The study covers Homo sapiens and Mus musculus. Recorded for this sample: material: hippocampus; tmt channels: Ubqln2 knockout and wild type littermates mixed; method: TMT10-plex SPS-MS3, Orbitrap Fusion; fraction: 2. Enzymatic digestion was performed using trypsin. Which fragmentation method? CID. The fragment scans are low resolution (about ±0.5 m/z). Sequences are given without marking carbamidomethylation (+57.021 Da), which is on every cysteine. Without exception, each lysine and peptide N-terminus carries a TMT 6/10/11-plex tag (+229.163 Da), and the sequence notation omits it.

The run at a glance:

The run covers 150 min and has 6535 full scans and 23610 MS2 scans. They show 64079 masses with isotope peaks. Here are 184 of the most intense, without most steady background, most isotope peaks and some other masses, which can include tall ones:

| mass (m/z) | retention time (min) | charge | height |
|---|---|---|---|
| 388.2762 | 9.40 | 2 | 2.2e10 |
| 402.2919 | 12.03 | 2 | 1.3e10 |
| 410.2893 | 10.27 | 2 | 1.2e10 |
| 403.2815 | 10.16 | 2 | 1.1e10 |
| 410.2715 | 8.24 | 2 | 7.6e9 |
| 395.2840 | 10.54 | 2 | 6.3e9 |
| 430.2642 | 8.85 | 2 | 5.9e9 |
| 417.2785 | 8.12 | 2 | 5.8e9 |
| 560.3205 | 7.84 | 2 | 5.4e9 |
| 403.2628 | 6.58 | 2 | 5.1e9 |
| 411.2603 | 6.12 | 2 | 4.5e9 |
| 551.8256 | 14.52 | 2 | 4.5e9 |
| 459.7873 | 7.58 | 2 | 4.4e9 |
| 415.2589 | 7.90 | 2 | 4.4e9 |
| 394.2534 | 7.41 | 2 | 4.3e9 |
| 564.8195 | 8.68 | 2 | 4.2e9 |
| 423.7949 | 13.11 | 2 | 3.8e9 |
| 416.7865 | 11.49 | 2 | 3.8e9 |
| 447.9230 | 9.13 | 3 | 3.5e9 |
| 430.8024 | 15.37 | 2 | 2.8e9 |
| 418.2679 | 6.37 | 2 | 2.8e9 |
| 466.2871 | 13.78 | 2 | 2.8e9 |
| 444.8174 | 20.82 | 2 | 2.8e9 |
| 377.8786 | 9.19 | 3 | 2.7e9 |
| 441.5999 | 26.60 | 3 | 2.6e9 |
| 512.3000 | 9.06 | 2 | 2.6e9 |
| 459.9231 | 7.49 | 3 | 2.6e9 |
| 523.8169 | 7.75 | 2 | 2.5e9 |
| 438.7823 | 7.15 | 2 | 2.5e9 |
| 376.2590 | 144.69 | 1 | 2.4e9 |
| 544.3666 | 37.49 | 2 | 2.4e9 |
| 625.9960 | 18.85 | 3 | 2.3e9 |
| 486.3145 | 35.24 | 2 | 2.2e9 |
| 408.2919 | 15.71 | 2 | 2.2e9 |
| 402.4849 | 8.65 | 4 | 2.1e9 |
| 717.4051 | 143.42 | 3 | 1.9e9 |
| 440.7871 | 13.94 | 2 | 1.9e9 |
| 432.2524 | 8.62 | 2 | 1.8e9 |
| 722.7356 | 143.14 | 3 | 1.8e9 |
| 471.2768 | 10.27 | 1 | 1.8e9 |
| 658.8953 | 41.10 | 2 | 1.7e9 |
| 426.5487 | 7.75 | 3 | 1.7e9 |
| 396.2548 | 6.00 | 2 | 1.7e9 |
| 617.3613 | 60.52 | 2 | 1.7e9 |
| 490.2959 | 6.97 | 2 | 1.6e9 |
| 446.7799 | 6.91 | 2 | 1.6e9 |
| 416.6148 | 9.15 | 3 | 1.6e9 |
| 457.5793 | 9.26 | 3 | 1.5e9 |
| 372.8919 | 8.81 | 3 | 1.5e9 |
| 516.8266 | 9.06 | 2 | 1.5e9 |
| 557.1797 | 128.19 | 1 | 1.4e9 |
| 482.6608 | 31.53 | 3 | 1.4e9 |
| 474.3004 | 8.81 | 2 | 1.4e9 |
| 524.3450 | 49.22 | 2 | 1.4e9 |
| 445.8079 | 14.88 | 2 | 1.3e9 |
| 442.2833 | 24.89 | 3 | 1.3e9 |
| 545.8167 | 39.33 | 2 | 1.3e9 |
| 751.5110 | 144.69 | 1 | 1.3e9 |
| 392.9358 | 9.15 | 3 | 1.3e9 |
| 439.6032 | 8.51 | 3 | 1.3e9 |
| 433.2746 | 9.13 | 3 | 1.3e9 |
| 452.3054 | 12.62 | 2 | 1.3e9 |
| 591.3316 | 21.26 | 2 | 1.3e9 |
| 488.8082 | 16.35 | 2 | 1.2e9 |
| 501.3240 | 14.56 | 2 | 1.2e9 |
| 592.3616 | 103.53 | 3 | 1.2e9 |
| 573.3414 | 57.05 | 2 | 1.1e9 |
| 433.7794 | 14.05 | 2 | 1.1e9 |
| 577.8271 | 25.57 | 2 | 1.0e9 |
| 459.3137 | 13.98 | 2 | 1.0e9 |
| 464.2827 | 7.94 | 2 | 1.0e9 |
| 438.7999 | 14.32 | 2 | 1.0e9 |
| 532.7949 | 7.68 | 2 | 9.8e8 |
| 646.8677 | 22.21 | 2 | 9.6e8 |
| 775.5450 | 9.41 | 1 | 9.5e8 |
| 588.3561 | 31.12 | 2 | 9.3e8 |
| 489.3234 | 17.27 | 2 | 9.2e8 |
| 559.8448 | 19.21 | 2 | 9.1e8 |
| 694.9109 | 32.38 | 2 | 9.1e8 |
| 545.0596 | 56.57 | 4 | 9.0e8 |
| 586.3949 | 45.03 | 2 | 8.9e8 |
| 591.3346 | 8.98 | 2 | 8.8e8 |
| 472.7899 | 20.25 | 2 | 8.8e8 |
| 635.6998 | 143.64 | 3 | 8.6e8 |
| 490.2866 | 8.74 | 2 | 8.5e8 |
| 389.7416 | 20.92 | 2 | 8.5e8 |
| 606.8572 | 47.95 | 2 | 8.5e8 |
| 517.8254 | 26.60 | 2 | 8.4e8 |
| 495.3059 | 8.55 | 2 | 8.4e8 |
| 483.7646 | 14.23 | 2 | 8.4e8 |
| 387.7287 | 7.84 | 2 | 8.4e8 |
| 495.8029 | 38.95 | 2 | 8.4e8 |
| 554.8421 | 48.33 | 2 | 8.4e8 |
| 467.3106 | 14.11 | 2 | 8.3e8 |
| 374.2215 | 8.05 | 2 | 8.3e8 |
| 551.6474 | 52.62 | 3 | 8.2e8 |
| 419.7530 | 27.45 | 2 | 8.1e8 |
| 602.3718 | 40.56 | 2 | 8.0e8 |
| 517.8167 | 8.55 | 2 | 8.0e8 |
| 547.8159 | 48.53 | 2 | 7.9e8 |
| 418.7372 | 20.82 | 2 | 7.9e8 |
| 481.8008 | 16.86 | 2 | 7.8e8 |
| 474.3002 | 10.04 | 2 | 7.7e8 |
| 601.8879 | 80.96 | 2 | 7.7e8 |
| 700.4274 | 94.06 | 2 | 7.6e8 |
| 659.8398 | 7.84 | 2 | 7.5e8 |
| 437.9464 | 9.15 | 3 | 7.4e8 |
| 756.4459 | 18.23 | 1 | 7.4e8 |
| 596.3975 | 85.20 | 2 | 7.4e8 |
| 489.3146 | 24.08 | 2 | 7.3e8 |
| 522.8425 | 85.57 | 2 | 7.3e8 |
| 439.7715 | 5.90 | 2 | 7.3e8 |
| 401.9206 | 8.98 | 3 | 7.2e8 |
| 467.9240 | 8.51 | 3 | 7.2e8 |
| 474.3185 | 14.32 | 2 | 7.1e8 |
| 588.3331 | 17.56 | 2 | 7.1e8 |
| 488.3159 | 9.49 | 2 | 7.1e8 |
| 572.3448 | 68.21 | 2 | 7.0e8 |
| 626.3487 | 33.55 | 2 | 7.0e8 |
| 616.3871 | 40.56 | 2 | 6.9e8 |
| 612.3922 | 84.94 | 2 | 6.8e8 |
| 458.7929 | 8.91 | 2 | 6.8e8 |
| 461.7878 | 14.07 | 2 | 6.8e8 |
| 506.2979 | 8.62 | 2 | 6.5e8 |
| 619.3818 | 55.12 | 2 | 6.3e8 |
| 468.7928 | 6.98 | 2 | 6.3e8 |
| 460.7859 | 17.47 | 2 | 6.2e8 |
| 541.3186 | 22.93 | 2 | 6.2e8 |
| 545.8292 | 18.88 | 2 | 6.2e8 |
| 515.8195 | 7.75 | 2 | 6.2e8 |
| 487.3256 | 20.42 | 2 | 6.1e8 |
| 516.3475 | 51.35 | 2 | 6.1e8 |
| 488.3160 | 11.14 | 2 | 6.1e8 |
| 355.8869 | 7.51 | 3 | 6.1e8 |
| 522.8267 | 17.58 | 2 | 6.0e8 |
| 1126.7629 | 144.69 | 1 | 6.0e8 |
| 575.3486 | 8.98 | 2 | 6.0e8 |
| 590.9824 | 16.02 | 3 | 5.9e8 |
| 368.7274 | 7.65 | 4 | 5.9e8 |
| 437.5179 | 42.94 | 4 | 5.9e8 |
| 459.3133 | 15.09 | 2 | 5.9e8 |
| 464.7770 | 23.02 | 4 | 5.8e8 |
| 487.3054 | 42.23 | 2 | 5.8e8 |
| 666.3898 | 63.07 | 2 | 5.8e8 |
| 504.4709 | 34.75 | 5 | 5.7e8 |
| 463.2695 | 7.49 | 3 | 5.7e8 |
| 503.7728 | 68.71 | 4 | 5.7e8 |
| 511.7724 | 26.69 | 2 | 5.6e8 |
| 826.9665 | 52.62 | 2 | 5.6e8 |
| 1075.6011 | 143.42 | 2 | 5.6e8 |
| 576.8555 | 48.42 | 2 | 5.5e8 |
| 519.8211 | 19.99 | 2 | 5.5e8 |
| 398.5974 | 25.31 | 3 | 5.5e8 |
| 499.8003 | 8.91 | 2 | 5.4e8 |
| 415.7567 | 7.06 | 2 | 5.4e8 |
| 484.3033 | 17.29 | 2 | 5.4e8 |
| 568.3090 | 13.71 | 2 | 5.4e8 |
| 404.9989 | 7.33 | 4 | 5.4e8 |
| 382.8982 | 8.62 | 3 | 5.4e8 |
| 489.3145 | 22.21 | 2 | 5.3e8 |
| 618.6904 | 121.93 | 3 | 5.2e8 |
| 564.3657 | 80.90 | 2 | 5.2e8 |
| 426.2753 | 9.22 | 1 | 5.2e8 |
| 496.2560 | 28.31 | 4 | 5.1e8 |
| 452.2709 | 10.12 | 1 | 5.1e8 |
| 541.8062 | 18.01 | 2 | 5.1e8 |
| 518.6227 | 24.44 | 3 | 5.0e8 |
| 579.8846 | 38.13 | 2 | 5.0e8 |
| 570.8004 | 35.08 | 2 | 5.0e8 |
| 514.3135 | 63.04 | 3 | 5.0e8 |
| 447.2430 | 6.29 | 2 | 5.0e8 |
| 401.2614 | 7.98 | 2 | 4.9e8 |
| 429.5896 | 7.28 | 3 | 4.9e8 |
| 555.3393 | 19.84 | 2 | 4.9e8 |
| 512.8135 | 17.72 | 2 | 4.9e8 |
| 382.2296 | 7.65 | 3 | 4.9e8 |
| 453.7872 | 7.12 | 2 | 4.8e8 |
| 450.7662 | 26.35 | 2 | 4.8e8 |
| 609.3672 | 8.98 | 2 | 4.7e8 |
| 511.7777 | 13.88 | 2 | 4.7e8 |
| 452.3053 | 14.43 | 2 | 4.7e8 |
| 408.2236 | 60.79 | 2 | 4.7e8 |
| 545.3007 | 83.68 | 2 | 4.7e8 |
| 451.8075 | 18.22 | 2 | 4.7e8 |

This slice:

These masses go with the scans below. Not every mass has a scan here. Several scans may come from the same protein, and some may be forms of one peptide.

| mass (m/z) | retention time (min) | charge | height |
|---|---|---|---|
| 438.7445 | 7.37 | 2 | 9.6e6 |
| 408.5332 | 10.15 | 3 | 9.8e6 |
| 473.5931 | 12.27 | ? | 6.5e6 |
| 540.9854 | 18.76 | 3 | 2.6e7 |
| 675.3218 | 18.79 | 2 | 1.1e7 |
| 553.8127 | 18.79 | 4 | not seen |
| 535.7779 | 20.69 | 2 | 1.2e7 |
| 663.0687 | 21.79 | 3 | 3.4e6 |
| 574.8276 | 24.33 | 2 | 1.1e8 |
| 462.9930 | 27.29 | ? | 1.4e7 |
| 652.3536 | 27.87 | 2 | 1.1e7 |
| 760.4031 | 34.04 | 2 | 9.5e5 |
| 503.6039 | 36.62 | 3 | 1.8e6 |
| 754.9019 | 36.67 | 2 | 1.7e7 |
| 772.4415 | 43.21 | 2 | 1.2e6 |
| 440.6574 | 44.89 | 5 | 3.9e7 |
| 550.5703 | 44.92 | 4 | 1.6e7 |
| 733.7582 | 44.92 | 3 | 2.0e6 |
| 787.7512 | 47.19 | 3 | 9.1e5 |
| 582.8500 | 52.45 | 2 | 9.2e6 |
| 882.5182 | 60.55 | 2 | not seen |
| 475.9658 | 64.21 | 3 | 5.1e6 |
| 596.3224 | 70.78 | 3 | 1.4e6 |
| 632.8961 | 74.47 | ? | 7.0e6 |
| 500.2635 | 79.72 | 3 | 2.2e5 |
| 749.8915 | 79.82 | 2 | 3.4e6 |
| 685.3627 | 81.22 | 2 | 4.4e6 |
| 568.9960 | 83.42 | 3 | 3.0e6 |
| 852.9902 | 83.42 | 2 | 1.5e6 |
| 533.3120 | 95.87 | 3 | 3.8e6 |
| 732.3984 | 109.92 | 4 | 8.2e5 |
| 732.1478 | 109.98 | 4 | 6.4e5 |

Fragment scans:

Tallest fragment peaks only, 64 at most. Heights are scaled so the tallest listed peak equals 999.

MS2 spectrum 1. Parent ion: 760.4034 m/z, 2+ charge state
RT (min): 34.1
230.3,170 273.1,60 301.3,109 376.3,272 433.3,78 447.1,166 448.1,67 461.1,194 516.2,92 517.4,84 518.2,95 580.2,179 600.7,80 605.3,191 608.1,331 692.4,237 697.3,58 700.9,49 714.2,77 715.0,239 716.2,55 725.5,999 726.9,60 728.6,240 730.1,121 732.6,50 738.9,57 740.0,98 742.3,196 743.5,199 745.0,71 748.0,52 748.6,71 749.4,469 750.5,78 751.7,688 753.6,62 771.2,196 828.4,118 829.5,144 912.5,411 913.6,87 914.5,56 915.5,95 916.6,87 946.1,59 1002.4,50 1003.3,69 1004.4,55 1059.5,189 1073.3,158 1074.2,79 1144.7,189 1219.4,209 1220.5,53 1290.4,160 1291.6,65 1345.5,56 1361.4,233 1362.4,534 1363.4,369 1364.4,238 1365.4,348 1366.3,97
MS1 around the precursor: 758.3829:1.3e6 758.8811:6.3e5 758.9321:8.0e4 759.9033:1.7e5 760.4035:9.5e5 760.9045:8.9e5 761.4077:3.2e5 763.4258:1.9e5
Matched peaks: 273.1 (a1); 301.3 (b1); 376.3 (y1); 433.3 (a2); 447.1 (y2); 448.1 (y2 iso1); 461.1 (b2); 518.2 (y3); 580.2 (a3); 605.3 (y4); 608.1 (b3); 692.4 (y5); 749.4 (y6); 750.5 (y6 iso1); 751.7 (p-H2O^2); 771.2 (b4); 828.4 (b5); 912.5 (y7); 913.6 (y7 iso1); 915.5 (b6); 1002.4 (b7); 1059.5 (y8); 1073.3 (b8); 1074.2 (b8 iso1); 1144.7 (b9); 1219.4 (y9); 1220.5 (y9 iso1)
Sequences that fit:
1. ACFYGSSAAK, 99%
Source protein: Arf-GAP with Rho-GAP domain, ANK repeat and PH domain-containing protein 2 (Arap2, Q8BZ05)

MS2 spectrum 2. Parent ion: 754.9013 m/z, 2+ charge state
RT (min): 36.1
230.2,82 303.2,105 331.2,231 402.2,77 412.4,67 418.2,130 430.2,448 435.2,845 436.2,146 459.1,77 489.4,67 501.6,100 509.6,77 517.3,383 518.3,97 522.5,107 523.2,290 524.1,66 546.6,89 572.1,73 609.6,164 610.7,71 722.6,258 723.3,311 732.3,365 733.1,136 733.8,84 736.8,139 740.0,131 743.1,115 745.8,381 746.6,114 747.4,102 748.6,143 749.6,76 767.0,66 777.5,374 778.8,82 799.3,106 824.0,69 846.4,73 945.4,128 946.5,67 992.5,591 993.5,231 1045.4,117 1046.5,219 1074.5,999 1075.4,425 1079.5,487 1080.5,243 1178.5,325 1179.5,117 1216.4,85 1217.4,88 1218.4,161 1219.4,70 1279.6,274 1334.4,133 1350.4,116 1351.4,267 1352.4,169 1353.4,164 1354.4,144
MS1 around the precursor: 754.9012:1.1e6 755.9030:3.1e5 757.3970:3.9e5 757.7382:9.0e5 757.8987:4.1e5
Matched peaks: 303.2 (a1); 331.2 (b1); 402.2 (a2); 418.2 (y3-NH3); 430.2 (b2); 435.2 (y3); 436.2 (y3 iso1); 489.4 (a3); 517.3 (b3); 518.3 (b3 iso1); 732.3 (y6); 733.1 (y6 iso1); 745.8 (p-H2O^2); 777.5 (b5); 846.4 (a6); 945.4 (b7); 946.5 (b7 iso1); 992.5 (y8); 993.5 (y8 iso1); 1046.5 (a8); 1074.5 (b8); 1075.4 (b8 iso1); 1079.5 (y9); 1080.5 (y9 iso1); 1178.5 (y10); 1179.5 (y10 iso1)
Sequences that fit:
1. TVSPYPAEPYR, 99%
Source protein: Brain-enriched guanylate kinase-associated protein (Begain, Q68EF6)

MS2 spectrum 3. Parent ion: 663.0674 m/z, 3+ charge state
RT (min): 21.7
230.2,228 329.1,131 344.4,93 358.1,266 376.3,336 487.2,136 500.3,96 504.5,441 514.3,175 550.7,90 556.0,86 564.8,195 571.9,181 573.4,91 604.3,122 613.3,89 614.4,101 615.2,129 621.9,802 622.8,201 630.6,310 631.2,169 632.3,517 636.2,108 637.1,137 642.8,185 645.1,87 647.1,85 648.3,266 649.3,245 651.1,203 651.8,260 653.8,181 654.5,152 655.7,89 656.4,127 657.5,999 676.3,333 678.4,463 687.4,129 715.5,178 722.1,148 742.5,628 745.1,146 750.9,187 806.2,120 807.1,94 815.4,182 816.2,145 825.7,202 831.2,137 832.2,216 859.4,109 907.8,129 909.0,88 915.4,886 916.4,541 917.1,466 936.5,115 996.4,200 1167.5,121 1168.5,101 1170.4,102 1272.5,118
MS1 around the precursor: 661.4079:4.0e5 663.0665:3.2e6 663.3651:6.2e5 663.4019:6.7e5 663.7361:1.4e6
Matched peaks: 358.1 (b1 or b2^2); 376.3 (y1); 487.2 (y2-NH3); 504.5 (y2); 514.3 (b6^2); 556.0 (b7-H2O^2); 564.8 (b7^2); 614.4 (y3-H2O); 621.9 (b8^2); 632.3 (y3); 637.1 (y10^2); 678.4 (b9^2); 687.4 (a2); 715.5 (b2); 742.5 (b10^2); 815.4 (y11^2); 859.4 (y5)
Sequences that fit:
1. QKPGGTTNLQQK, 99%
Source protein: Inactive tyrosine-protein kinase PRAG1 (Prag1, Q571I4)

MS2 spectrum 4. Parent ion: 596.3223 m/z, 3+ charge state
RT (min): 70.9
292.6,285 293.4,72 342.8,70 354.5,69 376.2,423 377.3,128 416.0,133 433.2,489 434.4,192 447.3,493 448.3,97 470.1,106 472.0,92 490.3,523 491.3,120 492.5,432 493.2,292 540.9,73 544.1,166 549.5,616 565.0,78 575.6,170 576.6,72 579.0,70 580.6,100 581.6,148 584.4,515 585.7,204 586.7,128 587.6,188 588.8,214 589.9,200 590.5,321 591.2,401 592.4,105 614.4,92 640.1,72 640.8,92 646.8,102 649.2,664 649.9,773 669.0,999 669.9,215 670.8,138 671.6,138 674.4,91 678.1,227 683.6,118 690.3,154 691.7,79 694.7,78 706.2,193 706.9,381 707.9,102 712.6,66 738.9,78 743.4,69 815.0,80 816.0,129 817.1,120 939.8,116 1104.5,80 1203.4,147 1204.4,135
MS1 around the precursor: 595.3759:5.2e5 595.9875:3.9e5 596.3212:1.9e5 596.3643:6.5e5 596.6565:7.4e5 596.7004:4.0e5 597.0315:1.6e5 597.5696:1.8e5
Matched peaks: 376.2 (y1); 416.0 (y5^2); 447.3 (y2); 448.3 (y2 iso1); 540.9 (y7^2); 584.4 (y3); 590.5 (p-H2O^3); 591.2 (y8^2); 690.3 (b4-NH3); 706.2 (y10^2 or b10^2); 1104.5 (b7); 1203.4 (b8); 1204.4 (b8 iso1)
Sequences that fit:
1. FDNTYSFVHAK, 99%
Source protein: SEC14-like protein 3 (SEC14L3, Q9UDX4, Homo sapiens)

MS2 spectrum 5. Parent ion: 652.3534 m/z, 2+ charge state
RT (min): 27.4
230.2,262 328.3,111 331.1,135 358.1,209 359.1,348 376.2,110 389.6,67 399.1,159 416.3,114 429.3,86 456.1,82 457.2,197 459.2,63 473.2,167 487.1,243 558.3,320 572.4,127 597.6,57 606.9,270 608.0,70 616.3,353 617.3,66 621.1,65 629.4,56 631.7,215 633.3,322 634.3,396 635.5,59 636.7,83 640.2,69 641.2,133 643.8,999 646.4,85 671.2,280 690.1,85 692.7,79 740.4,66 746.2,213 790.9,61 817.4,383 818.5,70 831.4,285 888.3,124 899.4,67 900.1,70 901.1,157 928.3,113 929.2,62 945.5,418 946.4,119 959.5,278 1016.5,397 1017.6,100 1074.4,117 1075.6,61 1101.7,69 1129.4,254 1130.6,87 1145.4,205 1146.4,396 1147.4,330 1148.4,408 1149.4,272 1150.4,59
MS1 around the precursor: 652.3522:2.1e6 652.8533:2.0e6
Matched peaks: 331.1 (a1); 359.1 (b1); 399.1 (y4-NH3); 416.3 (y4); 459.2 (a2); 473.2 (y5); 487.1 (b2); 558.3 (b3); 633.3 (y6); 643.8 (p-H2O^2); 671.2 (b4); 746.2 (y7); 817.4 (y8); 818.5 (y8 iso1); 831.4 (b5); 888.3 (b6); 928.3 (y9-NH3); 929.2 (y9-NH3 iso1); 945.5 (y9); 946.4 (y9 iso1); 959.5 (b7); 1016.5 (b8); 1017.6 (b8 iso1); 1101.7 (a9); 1129.4 (b9)
Sequences that fit:
1. EQALCGAGLR, 99%
Source protein: General receptor for phosphoinositides 1-associated scaffold protein (Tamalin, Q9JJA9)

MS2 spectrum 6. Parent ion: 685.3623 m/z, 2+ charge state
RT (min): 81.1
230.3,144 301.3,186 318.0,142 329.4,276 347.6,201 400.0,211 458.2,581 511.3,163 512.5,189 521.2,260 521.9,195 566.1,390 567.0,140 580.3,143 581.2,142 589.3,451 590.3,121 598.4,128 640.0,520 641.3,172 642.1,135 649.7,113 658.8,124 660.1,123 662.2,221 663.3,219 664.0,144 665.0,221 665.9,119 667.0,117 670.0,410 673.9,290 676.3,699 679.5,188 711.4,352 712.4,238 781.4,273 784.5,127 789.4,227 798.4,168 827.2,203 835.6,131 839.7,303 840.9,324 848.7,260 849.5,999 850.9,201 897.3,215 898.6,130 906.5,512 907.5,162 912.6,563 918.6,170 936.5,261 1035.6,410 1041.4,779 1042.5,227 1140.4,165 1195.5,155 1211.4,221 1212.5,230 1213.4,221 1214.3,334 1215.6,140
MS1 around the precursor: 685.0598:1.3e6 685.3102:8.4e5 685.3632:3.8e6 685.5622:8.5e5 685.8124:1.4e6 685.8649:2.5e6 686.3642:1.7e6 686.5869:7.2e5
Matched peaks: 301.3 (a1); 458.2 (b2); 589.3 (b3); 590.3 (b3 iso1); 676.3 (p-H2O^2); 781.4 (y6); 789.4 (b5); 912.6 (y7); 918.6 (b6-H2O); 936.5 (b6); 1035.6 (b7); 1041.4 (y8); 1042.5 (y8 iso1); 1195.5 (b8)
Sequences that fit:
1. VEMVTFVCR, 99%
Source protein: General receptor for phosphoinositides 1-associated scaffold protein (Tamalin, Q9JJA9)

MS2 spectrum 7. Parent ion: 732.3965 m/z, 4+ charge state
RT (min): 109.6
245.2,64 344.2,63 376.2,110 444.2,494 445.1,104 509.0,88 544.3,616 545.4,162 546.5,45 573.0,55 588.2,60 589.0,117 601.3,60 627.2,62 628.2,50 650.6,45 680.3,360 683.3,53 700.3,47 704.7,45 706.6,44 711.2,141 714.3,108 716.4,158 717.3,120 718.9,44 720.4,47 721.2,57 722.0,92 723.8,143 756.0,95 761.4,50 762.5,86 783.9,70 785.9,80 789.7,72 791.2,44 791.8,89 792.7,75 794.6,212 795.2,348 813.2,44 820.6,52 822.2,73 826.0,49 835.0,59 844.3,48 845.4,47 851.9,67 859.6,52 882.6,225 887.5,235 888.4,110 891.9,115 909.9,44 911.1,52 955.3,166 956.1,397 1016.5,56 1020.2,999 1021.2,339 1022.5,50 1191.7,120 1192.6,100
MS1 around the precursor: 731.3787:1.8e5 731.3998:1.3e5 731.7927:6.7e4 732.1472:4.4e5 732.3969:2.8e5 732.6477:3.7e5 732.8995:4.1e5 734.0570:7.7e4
Matched peaks: 376.2 (y1); 444.2 (y6^2); 509.0 (y7^2); 544.3 (y3); 545.4 (y3 iso1); 573.0 (y8^2); 711.2 (b5); 791.8 (b13^2); 835.0 (b14^2); 882.6 (b15-H2O^2); 887.5 (y6); 888.4 (y6 iso1); 891.9 (b15^2); 955.3 (b16^2); 1016.5 (y7); 1020.2 (b17^2); 1191.7 (b20^2)
Sequences that fit:
1. DATGHVLLTDSELSLQEPM(ox)VPAK at M+1, 90%
Source protein: Liprin-alpha 4 (Ppfia4, B8QI36)

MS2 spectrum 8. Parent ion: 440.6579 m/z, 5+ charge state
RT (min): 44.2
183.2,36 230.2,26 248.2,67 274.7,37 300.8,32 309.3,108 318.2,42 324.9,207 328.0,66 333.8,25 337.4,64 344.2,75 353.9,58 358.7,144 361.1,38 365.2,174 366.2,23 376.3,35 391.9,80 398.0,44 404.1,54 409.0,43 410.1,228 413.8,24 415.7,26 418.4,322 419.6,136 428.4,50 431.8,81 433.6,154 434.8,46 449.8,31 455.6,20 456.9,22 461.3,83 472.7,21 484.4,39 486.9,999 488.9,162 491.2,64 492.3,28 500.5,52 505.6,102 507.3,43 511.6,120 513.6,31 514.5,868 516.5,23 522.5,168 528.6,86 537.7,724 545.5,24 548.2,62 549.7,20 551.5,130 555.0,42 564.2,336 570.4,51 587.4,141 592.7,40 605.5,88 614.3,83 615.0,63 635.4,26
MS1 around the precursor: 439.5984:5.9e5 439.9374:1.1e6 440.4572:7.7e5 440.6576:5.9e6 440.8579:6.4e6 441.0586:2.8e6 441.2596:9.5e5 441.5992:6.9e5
Matched peaks: 461.3 (y5); 486.9 (b5^2); 505.6 (y10^2); 537.7 (b6^2); 635.4 (y7)
Sequences that fit:
1. NLASKTNVYISSSAGAR at M+2, 90%
Source protein: Sortilin-related receptor (Sorl1, O88307)

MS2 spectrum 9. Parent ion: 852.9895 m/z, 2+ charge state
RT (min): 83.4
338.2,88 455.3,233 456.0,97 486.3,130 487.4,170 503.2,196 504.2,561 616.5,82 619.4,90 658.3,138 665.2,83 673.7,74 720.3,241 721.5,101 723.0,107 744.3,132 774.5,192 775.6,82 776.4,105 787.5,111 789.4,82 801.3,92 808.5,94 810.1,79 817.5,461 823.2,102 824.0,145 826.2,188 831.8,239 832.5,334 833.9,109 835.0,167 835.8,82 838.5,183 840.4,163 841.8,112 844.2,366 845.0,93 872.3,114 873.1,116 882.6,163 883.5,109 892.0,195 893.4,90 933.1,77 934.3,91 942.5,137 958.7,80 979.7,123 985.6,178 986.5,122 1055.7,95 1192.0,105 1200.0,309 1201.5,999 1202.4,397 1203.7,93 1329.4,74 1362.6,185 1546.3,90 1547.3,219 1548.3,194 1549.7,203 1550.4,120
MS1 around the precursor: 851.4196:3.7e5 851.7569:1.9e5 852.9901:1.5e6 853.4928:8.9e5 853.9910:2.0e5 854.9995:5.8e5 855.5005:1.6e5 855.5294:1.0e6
Matched peaks: 503.2 (b2); 504.2 (y2); 720.3 (y4); 721.5 (y4 iso1); 744.3 (b4); 844.2 (p-H2O^2); 872.3 (b5); 1201.5 (b8); 1202.4 (b8 iso1); 1329.4 (b9); 1362.6 (y9)
Sequences that fit:
1. LCLQQITDQK, 99%
Source protein: Leucine-rich repeat-containing protein 49 (Lrrc49, Q91YK0)

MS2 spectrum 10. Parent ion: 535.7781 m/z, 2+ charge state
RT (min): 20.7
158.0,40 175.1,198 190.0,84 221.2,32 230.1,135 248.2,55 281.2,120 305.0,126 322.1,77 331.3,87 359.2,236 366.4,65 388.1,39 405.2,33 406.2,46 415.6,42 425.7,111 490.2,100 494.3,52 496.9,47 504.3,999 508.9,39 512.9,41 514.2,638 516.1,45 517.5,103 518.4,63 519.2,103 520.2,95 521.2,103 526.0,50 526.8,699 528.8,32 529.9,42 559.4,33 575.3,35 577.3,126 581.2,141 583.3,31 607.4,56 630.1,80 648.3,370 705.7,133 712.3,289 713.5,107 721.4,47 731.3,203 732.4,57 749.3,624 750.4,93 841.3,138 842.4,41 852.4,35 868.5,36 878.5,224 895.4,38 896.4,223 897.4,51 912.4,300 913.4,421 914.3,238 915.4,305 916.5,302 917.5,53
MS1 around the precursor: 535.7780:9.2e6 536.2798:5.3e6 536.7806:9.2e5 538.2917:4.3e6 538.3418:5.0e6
Matched peaks: 158.0 (y1-NH3); 175.1 (y1); 322.1 (y2); 331.3 (a1); 359.2 (b1); 405.2 (y3-H2O); 406.2 (y3-NH3); 490.2 (b2); 494.3 (y4); 526.8 (p-H2O^2); 559.4 (b3-H2O); 577.3 (b3); 581.2 (y5); 648.3 (b4); 712.3 (y6); 721.4 (a5); 731.3 (b5-H2O); 732.4 (b5-H2O iso1); 749.3 (b5); 750.4 (b5 iso1); 868.5 (a6); 878.5 (b6-H2O); 896.4 (b6); 897.4 (b6 iso1)
Sequences that fit:
1. EMSATFR, 99%
Source protein: Lysophosphatidic acid receptor 1 (Lpar1, P61793)

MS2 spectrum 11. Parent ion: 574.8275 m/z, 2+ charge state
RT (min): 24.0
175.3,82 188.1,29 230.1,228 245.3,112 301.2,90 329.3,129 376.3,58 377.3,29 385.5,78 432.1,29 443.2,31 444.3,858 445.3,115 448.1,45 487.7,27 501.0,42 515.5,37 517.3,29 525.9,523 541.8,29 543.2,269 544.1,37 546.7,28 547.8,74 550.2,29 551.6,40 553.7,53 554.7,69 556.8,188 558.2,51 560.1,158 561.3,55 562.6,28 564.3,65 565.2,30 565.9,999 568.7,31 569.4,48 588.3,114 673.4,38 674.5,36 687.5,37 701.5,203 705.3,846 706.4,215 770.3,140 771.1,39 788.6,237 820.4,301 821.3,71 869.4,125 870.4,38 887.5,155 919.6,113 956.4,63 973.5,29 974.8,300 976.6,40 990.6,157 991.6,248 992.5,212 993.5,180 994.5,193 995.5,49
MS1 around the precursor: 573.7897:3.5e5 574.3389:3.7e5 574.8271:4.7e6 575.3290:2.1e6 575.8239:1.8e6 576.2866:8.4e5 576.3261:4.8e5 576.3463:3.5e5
Matched peaks: 175.3 (y1); 245.3 (y2-NH3); 301.2 (a1); 329.3 (b1); 444.3 (b2); 445.3 (b2 iso1); 448.1 (y4); 565.9 (p-H2O^2); 588.3 (b4); 673.4 (a5); 687.5 (y7-H2O); 701.5 (b5); 705.3 (y7); 706.4 (y7 iso1); 770.3 (b6-H2O); 788.6 (b6); 820.4 (y8); 821.3 (y8 iso1); 869.4 (b7-H2O); 887.5 (b7); 956.4 (b8-H2O); 974.8 (b8)
Sequences that fit:
1. VN(deam)GSLSVSR, 99%
Source protein: Protein phosphatase 1E (Ppm1e, Q80TL0)

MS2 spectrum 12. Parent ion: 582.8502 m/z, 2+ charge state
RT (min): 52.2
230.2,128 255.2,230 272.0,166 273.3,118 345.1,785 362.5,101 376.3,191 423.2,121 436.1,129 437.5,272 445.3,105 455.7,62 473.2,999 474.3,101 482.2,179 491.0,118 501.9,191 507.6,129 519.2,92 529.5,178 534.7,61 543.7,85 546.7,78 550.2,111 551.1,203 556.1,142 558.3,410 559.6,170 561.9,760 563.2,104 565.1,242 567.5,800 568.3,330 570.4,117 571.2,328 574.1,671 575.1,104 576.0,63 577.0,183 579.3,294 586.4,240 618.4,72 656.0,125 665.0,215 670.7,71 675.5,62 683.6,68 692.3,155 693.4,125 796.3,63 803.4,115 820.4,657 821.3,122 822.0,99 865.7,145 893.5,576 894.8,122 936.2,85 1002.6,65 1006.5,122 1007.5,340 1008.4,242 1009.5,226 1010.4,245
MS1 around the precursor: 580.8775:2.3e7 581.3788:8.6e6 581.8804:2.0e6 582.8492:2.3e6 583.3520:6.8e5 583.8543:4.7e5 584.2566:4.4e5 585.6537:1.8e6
Matched peaks: 272.0 (y2); 345.1 (b1); 445.3 (a2); 473.2 (b2); 474.3 (b2 iso1); 482.2 (y4); 558.3 (a3); 574.1 (p-H2O^2); 579.3 (y5); 586.4 (b3); 675.5 (y6-NH3); 692.3 (y6); 820.4 (y7); 821.3 (y7 iso1); 893.5 (b6)
Sequences that fit:
1. DQLPPLPR, 98%
Source protein: GAS2-like protein 1 (Gas2l1, Q8JZP9)

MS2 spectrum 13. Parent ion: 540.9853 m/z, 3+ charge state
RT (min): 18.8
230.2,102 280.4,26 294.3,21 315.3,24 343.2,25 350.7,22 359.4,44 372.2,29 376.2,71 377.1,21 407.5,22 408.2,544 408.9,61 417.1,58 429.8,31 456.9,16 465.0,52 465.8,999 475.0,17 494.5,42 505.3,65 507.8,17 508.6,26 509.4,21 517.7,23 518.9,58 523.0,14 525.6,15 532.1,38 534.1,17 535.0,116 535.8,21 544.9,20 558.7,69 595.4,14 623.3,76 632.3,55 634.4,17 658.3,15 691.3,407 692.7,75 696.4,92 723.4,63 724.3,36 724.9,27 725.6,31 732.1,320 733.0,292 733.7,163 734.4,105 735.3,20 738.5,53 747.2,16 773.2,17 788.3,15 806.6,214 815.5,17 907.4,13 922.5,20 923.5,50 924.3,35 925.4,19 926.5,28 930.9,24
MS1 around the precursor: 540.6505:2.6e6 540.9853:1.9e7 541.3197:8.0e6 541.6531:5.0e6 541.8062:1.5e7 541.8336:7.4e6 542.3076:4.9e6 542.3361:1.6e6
Matched peaks: 376.2 (y1); 377.1 (y1 iso1); 408.2 (b3^2); 465.8 (b4^2); 494.5 (b5^2); 505.3 (y2); 517.7 (y7^2); 535.0 (p-H2O^3); 623.3 (b7^2); 691.3 (y4); 806.6 (y5)
Sequences that fit:
1. KLDDGEEK, 99%
Source protein: Liprin-alpha 4 (Ppfia4, B8QI36)

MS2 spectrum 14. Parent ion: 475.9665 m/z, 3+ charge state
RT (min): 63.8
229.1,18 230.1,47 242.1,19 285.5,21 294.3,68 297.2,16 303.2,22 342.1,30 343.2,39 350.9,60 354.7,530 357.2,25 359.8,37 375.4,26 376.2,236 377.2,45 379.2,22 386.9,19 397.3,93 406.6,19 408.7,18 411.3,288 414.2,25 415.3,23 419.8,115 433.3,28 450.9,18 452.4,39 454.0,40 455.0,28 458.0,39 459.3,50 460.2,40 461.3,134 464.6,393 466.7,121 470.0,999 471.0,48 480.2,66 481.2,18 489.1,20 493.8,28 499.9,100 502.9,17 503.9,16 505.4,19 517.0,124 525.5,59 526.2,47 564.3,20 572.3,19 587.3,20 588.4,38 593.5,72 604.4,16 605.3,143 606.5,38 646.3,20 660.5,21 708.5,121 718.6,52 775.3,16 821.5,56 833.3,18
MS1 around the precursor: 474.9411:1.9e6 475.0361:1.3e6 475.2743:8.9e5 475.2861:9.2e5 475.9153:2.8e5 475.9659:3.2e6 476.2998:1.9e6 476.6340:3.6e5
Matched peaks: 343.2 (b1); 354.7 (b4^2); 359.8 (y4^2); 376.2 (y1); 377.2 (y1 iso1); 411.3 (b5^2); 452.4 (a2); 466.7 (b6-H2O^2 or b6-NH3^2); 470.0 (p-H2O^3); 480.2 (b2); 481.2 (b2 iso1); 517.0 (b7-H2O^2); 593.5 (b3); 605.3 (y3); 606.5 (y3 iso1); 708.5 (b4); 718.6 (y4); 821.5 (b5)
Sequences that fit:
1. IHIDLQTK, 99%
Source protein: N-acyl-phosphatidylethanolamine-hydrolyzing phospholipase D (Napepld, Q8BH82)

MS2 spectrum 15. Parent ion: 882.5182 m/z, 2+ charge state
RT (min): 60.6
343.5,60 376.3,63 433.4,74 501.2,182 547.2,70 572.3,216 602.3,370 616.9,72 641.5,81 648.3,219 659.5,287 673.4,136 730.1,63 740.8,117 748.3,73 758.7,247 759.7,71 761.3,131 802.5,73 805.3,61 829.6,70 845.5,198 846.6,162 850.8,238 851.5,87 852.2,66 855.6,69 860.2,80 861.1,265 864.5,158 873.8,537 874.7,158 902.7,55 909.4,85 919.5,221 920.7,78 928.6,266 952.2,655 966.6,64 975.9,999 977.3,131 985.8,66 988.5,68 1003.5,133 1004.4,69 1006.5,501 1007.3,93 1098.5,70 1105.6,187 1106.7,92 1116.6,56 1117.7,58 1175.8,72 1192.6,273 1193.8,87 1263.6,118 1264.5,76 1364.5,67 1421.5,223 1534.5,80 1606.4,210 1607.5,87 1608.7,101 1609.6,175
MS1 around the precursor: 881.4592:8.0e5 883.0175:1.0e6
Matched peaks: 376.3 (y1); 433.4 (y2); 501.2 (b3); 547.2 (y3); 572.3 (b4); 648.3 (y4); 659.5 (b5); 761.3 (y5); 873.8 (p-H2O^2); 919.5 (y7); 988.5 (y8-H2O); 1003.5 (b9); 1004.4 (b9 iso1); 1006.5 (y8); 1007.3 (y8 iso1); 1098.5 (b10-H2O); 1105.6 (y9); 1106.7 (y9 iso1); 1116.6 (b10); 1192.6 (y10); 1263.6 (y11); 1264.5 (y11 iso1)
Sequences that fit:
1. LGTASVSGTITNGK, 99%
Source protein: p21-activated protein kinase-interacting protein 1 (Pak1ip1, Q9DCE5)

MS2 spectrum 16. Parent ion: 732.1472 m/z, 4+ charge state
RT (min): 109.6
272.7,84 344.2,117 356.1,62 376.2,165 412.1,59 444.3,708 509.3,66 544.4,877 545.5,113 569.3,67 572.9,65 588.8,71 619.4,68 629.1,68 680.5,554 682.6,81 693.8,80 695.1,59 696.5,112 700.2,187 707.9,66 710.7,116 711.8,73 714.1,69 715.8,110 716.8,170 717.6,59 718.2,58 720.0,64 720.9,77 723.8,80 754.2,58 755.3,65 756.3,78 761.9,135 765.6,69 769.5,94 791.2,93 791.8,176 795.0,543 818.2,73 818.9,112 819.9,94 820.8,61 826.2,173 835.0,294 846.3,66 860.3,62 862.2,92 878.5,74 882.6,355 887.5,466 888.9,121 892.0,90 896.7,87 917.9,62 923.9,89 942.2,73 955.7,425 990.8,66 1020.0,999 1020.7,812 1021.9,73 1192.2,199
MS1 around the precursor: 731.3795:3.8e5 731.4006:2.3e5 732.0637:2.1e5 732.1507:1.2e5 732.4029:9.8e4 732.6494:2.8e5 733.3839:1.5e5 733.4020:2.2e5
Matched peaks: 272.7 (y3^2); 376.2 (y1); 444.3 (y6^2); 544.4 (y3); 545.5 (y3 iso1); 569.3 (b9^2); 572.9 (y8^2); 791.8 (b13^2); 826.2 (b14-H2O^2); 835.0 (b14^2); 882.6 (b15-H2O^2); 887.5 (y6); 955.7 (b16^2); 1020.0 (b17^2)
Sequences that fit:
1. DATGHVLLTDSELSLQEPM(ox)VPAK, 90%
Source protein: Liprin-alpha 4 (Ppfia4, B8QI36)

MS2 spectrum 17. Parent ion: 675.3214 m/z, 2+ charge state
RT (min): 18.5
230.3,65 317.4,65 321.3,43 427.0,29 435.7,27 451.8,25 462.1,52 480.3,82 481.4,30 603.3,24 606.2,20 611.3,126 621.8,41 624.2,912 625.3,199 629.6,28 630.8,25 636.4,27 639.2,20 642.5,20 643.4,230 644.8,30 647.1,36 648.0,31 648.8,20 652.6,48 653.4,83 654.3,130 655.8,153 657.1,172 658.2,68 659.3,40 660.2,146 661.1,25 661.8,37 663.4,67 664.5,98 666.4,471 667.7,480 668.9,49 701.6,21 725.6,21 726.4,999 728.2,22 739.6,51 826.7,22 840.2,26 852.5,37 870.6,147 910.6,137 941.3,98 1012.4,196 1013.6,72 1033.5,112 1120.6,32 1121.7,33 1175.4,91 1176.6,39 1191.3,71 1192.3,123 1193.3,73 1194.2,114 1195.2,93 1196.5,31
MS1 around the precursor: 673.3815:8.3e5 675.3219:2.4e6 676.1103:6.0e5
Matched peaks: 317.4 (b1); 321.3 (y2-NH3); 480.3 (y4 or b2); 606.2 (y6-H2O); 611.3 (b3); 624.2 (y6); 625.3 (y6 iso1); 666.4 (p-H2O^2); 726.4 (b4); 870.6 (y8 or b6); 941.3 (b7); 1012.4 (b8); 1013.6 (b8 iso1); 1033.5 (y9); 1175.4 (b9); 1176.6 (b9 iso1)
Sequences that fit:
1. SYMDGSAAYR, 99%
Source protein: Sortilin-related receptor (Sorl1, O88307)

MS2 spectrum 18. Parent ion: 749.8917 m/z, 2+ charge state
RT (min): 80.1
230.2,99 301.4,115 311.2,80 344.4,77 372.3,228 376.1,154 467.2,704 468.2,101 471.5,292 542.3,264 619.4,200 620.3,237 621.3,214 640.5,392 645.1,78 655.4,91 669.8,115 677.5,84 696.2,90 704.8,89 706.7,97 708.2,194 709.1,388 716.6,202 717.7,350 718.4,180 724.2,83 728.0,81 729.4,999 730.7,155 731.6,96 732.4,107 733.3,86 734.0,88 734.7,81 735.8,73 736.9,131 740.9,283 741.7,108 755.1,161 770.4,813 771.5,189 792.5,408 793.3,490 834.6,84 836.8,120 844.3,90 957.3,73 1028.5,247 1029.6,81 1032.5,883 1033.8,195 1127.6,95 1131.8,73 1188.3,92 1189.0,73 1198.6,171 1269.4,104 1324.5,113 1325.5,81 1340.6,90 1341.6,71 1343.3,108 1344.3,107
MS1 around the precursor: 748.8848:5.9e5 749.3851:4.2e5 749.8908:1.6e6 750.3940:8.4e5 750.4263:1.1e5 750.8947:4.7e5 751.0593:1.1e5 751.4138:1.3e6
Matched peaks: 344.4 (a2); 372.3 (b2); 467.2 (y3); 468.2 (y3 iso1); 542.3 (b4); 655.4 (b5); 729.4 (y5); 740.9 (p-H2O^2); 770.4 (b6); 771.5 (b6 iso1); 844.3 (y6); 957.3 (y7); 1028.5 (y8); 1029.6 (y8 iso1); 1032.5 (b8); 1127.6 (y9); 1198.6 (y10)
Sequences that fit:
1. AAVALDFDYER, 99%
Source protein: Sortilin-related receptor (Sorl1, O88307)

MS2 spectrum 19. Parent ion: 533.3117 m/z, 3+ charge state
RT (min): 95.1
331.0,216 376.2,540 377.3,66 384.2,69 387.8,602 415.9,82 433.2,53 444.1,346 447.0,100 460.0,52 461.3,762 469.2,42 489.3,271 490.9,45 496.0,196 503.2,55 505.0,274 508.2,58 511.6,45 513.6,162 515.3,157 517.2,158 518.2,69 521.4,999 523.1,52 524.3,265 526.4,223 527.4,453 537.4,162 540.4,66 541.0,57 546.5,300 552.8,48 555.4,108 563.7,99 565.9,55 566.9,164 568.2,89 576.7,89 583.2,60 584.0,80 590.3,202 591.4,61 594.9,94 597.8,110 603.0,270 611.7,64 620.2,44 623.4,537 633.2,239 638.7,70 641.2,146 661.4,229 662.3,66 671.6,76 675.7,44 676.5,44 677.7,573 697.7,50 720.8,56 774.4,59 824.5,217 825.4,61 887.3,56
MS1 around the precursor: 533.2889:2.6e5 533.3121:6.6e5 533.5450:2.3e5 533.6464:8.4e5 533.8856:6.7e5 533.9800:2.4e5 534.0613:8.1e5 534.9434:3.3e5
Matched peaks: 376.2 (y1); 377.3 (y1 iso1); 387.8 (b4^2); 461.3 (b5^2); 469.2 (y6^2); 489.3 (y2); 496.0 (b6-H2O^2); 505.0 (b6^2); 524.3 (b2); 527.4 (p-H2O^3); 546.5 (b7-H2O^2); 555.4 (b7^2); 590.3 (y3); 591.4 (y3 iso1); 603.0 (b8-H2O^2); 661.4 (b3); 662.3 (b3 iso1); 774.4 (b4); 824.5 (y5); 825.4 (y5 iso1)
Sequences that fit:
1. YMHLFSTIK, 99%
Source protein: Ciliary neurotrophic factor receptor subunit alpha (Cntfr, O88507)

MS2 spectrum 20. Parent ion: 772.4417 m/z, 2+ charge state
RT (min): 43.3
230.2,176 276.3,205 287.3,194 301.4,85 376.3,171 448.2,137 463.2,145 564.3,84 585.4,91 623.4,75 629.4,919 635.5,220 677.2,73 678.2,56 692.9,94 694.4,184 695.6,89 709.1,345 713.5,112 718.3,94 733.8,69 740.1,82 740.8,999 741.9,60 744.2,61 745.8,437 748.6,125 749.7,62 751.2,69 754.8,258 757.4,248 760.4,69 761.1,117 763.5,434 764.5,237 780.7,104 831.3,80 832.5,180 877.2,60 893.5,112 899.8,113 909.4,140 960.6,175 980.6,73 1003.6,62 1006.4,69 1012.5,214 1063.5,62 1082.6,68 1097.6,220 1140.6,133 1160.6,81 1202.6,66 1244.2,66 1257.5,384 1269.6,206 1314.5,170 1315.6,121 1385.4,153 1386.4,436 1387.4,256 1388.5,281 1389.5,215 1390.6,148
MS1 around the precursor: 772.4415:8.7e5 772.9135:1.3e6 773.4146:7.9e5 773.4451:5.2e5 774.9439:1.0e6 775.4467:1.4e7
Matched peaks: 287.3 (b1); 376.3 (y1); 463.2 (y2 or b3-H2O); 564.3 (y3); 623.4 (a5); 629.4 (y10^2); 635.5 (y4); 763.5 (p-H2O^2); 780.7 (b6); 893.5 (y6); 909.4 (b7); 980.6 (b8); 1006.4 (y7); 1140.6 (a10); 1160.6 (y9); 1257.5 (y10)
Sequences that fit:
1. GPPGLEEATSK, 99%
Source protein: Ubiquitin carboxyl-terminal hydrolase 19 (Usp19, Q3UJD6)

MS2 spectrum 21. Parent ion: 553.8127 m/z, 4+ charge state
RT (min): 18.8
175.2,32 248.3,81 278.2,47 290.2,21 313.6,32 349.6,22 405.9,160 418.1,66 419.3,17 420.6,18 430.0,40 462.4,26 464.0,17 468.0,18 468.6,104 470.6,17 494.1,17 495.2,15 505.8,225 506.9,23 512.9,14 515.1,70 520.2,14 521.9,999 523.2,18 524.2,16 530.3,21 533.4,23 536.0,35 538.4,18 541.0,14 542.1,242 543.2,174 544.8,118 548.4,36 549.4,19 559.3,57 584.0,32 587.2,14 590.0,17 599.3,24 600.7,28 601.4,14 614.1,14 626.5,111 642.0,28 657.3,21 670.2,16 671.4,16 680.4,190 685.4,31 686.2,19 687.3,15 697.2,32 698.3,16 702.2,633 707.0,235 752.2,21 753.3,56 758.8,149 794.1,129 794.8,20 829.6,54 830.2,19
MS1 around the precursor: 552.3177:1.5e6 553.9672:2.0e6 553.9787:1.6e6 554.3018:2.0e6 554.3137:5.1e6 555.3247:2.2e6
Matched peaks: nothing assigned
Sequences that fit: no confident match

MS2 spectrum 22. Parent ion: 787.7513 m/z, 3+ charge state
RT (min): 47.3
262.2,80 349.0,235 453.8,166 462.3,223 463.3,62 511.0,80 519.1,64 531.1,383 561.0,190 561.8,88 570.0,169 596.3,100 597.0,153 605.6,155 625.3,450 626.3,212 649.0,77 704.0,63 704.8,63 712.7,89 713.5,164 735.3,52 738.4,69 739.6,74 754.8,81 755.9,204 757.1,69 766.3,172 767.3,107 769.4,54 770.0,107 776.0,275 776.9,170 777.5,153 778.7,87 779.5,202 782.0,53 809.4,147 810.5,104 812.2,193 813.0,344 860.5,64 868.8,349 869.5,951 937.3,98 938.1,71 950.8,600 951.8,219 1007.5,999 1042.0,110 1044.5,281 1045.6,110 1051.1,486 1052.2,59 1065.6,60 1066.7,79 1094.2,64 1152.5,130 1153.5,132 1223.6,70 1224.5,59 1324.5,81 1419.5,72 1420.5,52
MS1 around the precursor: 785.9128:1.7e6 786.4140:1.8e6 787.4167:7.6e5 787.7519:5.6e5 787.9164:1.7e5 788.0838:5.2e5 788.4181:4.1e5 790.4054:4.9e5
Matched peaks: 262.2 (y2); 349.0 (y3); 462.3 (y4); 463.3 (y4 iso1); 519.1 (b8^2); 570.0 (b9^2); 596.3 (b10-H2O^2); 605.6 (b10^2); 625.3 (y5); 626.3 (y5 iso1); 649.0 (b11^2); 704.0 (b12-H2O^2); 712.7 (b12^2); 738.4 (y6); 766.3 (b5); 767.3 (b5 iso1); 770.0 (y14^2); 782.0 (p-H2O^3); 809.4 (y7); 812.2 (b14^2); 868.8 (b15^2); 937.3 (y8); 950.8 (b16^2); 1007.5 (b17^2); 1042.0 (b18-NH3^2 or b18-H2O^2); 1065.6 (y9); 1094.2 (b19^2); 1152.5 (y10); 1223.6 (y11); 1224.5 (y11 iso1); 1324.5 (y12)
Sequences that fit:
1. EHAQAGTLTASQQAIYLSSR, 99%
Source protein: Brain-enriched guanylate kinase-associated protein (Begain, Q68EF6)

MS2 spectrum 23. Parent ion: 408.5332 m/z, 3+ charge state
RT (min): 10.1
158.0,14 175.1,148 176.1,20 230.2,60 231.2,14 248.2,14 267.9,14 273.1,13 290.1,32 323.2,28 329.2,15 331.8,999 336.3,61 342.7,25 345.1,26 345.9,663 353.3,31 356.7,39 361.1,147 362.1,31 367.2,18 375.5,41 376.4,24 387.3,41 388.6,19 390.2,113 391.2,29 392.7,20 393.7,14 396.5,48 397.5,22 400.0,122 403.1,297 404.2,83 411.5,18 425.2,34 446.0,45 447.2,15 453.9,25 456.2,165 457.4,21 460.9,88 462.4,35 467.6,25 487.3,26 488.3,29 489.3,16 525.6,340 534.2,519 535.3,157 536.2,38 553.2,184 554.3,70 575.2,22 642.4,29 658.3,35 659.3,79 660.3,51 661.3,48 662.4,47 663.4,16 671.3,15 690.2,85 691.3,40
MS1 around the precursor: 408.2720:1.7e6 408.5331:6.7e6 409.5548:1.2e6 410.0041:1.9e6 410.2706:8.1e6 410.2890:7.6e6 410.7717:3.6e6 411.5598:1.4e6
Matched peaks: 175.1 (y1); 290.1 (y2); 345.9 (b3^2); 390.2 (b1); 391.2 (b1 iso1); 525.6 (b6^2); 534.2 (y4); 535.3 (y4 iso1); 553.2 (b2); 554.3 (b2 iso1); 671.3 (y5); 690.2 (b3); 691.3 (b3 iso1)
Sequences that fit:
1. CYHMIDR, 98%
Source protein: Caytaxin (Atcay, Q8BHE3)

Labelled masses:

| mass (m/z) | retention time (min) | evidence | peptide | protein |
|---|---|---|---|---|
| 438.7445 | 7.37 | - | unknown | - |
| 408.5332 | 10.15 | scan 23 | CYHMIDR | Atcay |
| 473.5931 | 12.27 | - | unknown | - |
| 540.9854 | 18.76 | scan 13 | KLDDGEEK | Ppfia4 |
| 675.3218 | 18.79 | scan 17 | SYMDGSAAYR | Sorl1 |
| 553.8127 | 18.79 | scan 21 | unknown | - |
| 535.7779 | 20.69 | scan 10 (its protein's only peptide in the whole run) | EMSATFR | Lpar1 (rests on one peptide) |
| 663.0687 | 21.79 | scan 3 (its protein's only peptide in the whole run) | QKPGGTTNLQQK | Prag1 (rests on one peptide) |
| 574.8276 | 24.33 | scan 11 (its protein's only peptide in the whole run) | VN(deam)GSLSVSR | Ppm1e (rests on one peptide) |
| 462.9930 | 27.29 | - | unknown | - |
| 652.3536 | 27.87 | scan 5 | EQALCGAGLR | Tamalin |
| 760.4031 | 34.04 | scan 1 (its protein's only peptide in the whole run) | ACFYGSSAAK | Arap2 (rests on one peptide) |
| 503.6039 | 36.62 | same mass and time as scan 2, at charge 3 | TVSPYPAEPYR | Begain |
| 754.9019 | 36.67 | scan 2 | TVSPYPAEPYR | Begain |
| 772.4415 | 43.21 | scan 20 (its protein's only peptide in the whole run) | GPPGLEEATSK | Usp19 (rests on one peptide) |
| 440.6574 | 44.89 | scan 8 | NLASKTNVYISSSAGAR at M+2 | Sorl1 |
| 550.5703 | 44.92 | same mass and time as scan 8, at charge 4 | NLASKTNVYISSSAGAR at M+2 | Sorl1 |
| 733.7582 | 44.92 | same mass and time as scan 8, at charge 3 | NLASKTNVYISSSAGAR at M+2 | Sorl1 |
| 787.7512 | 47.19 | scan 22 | EHAQAGTLTASQQAIYLSSR | Begain |
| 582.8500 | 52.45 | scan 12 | DQLPPLPR | Gas2l1 |
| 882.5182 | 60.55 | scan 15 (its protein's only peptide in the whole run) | LGTASVSGTITNGK | Pak1ip1 (rests on one peptide) |
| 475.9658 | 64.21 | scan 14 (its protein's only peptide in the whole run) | IHIDLQTK | Napepld (rests on one peptide) |
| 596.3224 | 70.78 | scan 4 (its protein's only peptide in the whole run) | FDNTYSFVHAK | SEC14L3 (rests on one peptide) |
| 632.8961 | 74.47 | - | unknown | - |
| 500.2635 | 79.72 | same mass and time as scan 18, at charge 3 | AAVALDFDYER | Sorl1 |
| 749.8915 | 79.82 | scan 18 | AAVALDFDYER | Sorl1 |
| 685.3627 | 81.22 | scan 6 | VEMVTFVCR | Tamalin |
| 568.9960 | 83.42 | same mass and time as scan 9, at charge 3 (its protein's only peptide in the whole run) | LCLQQITDQK | Lrrc49 (rests on one peptide) |
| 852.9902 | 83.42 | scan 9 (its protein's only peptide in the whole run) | LCLQQITDQK | Lrrc49 (rests on one peptide) |
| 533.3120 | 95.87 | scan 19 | YMHLFSTIK | Cntfr |
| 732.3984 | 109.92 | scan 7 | DATGHVLLTDSELSLQEPM(ox)VPAK at M+1 | Ppfia4 |
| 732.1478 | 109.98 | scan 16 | DATGHVLLTDSELSLQEPM(ox)VPAK | Ppfia4 |

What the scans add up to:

- Scans 2 and 22: 2 peptides of Brain-enriched guanylate kinase-associated protein (Begain, Q68EF6). These scans cover residues 311-330 and 370-380 of its 600 residues.
- Scans 5 and 6: 2 peptides of General receptor for phosphoinositides 1-associated scaffold protein (Tamalin, Q9JJA9). These scans cover residues 128-136 and 354-363 of its 392 residues.
- Scans 7, 13 and 16: 2 peptides of Liprin-alpha 4 (Ppfia4, B8QI36). These scans cover residues 776-798 and 1106-1113 of its 1187 residues.
- Scans 8, 17 and 18: 3 peptides of Sortilin-related receptor (Sorl1, O88307). These scans cover residues 513-529, 789-799 and 905-914 of its 2215 residues.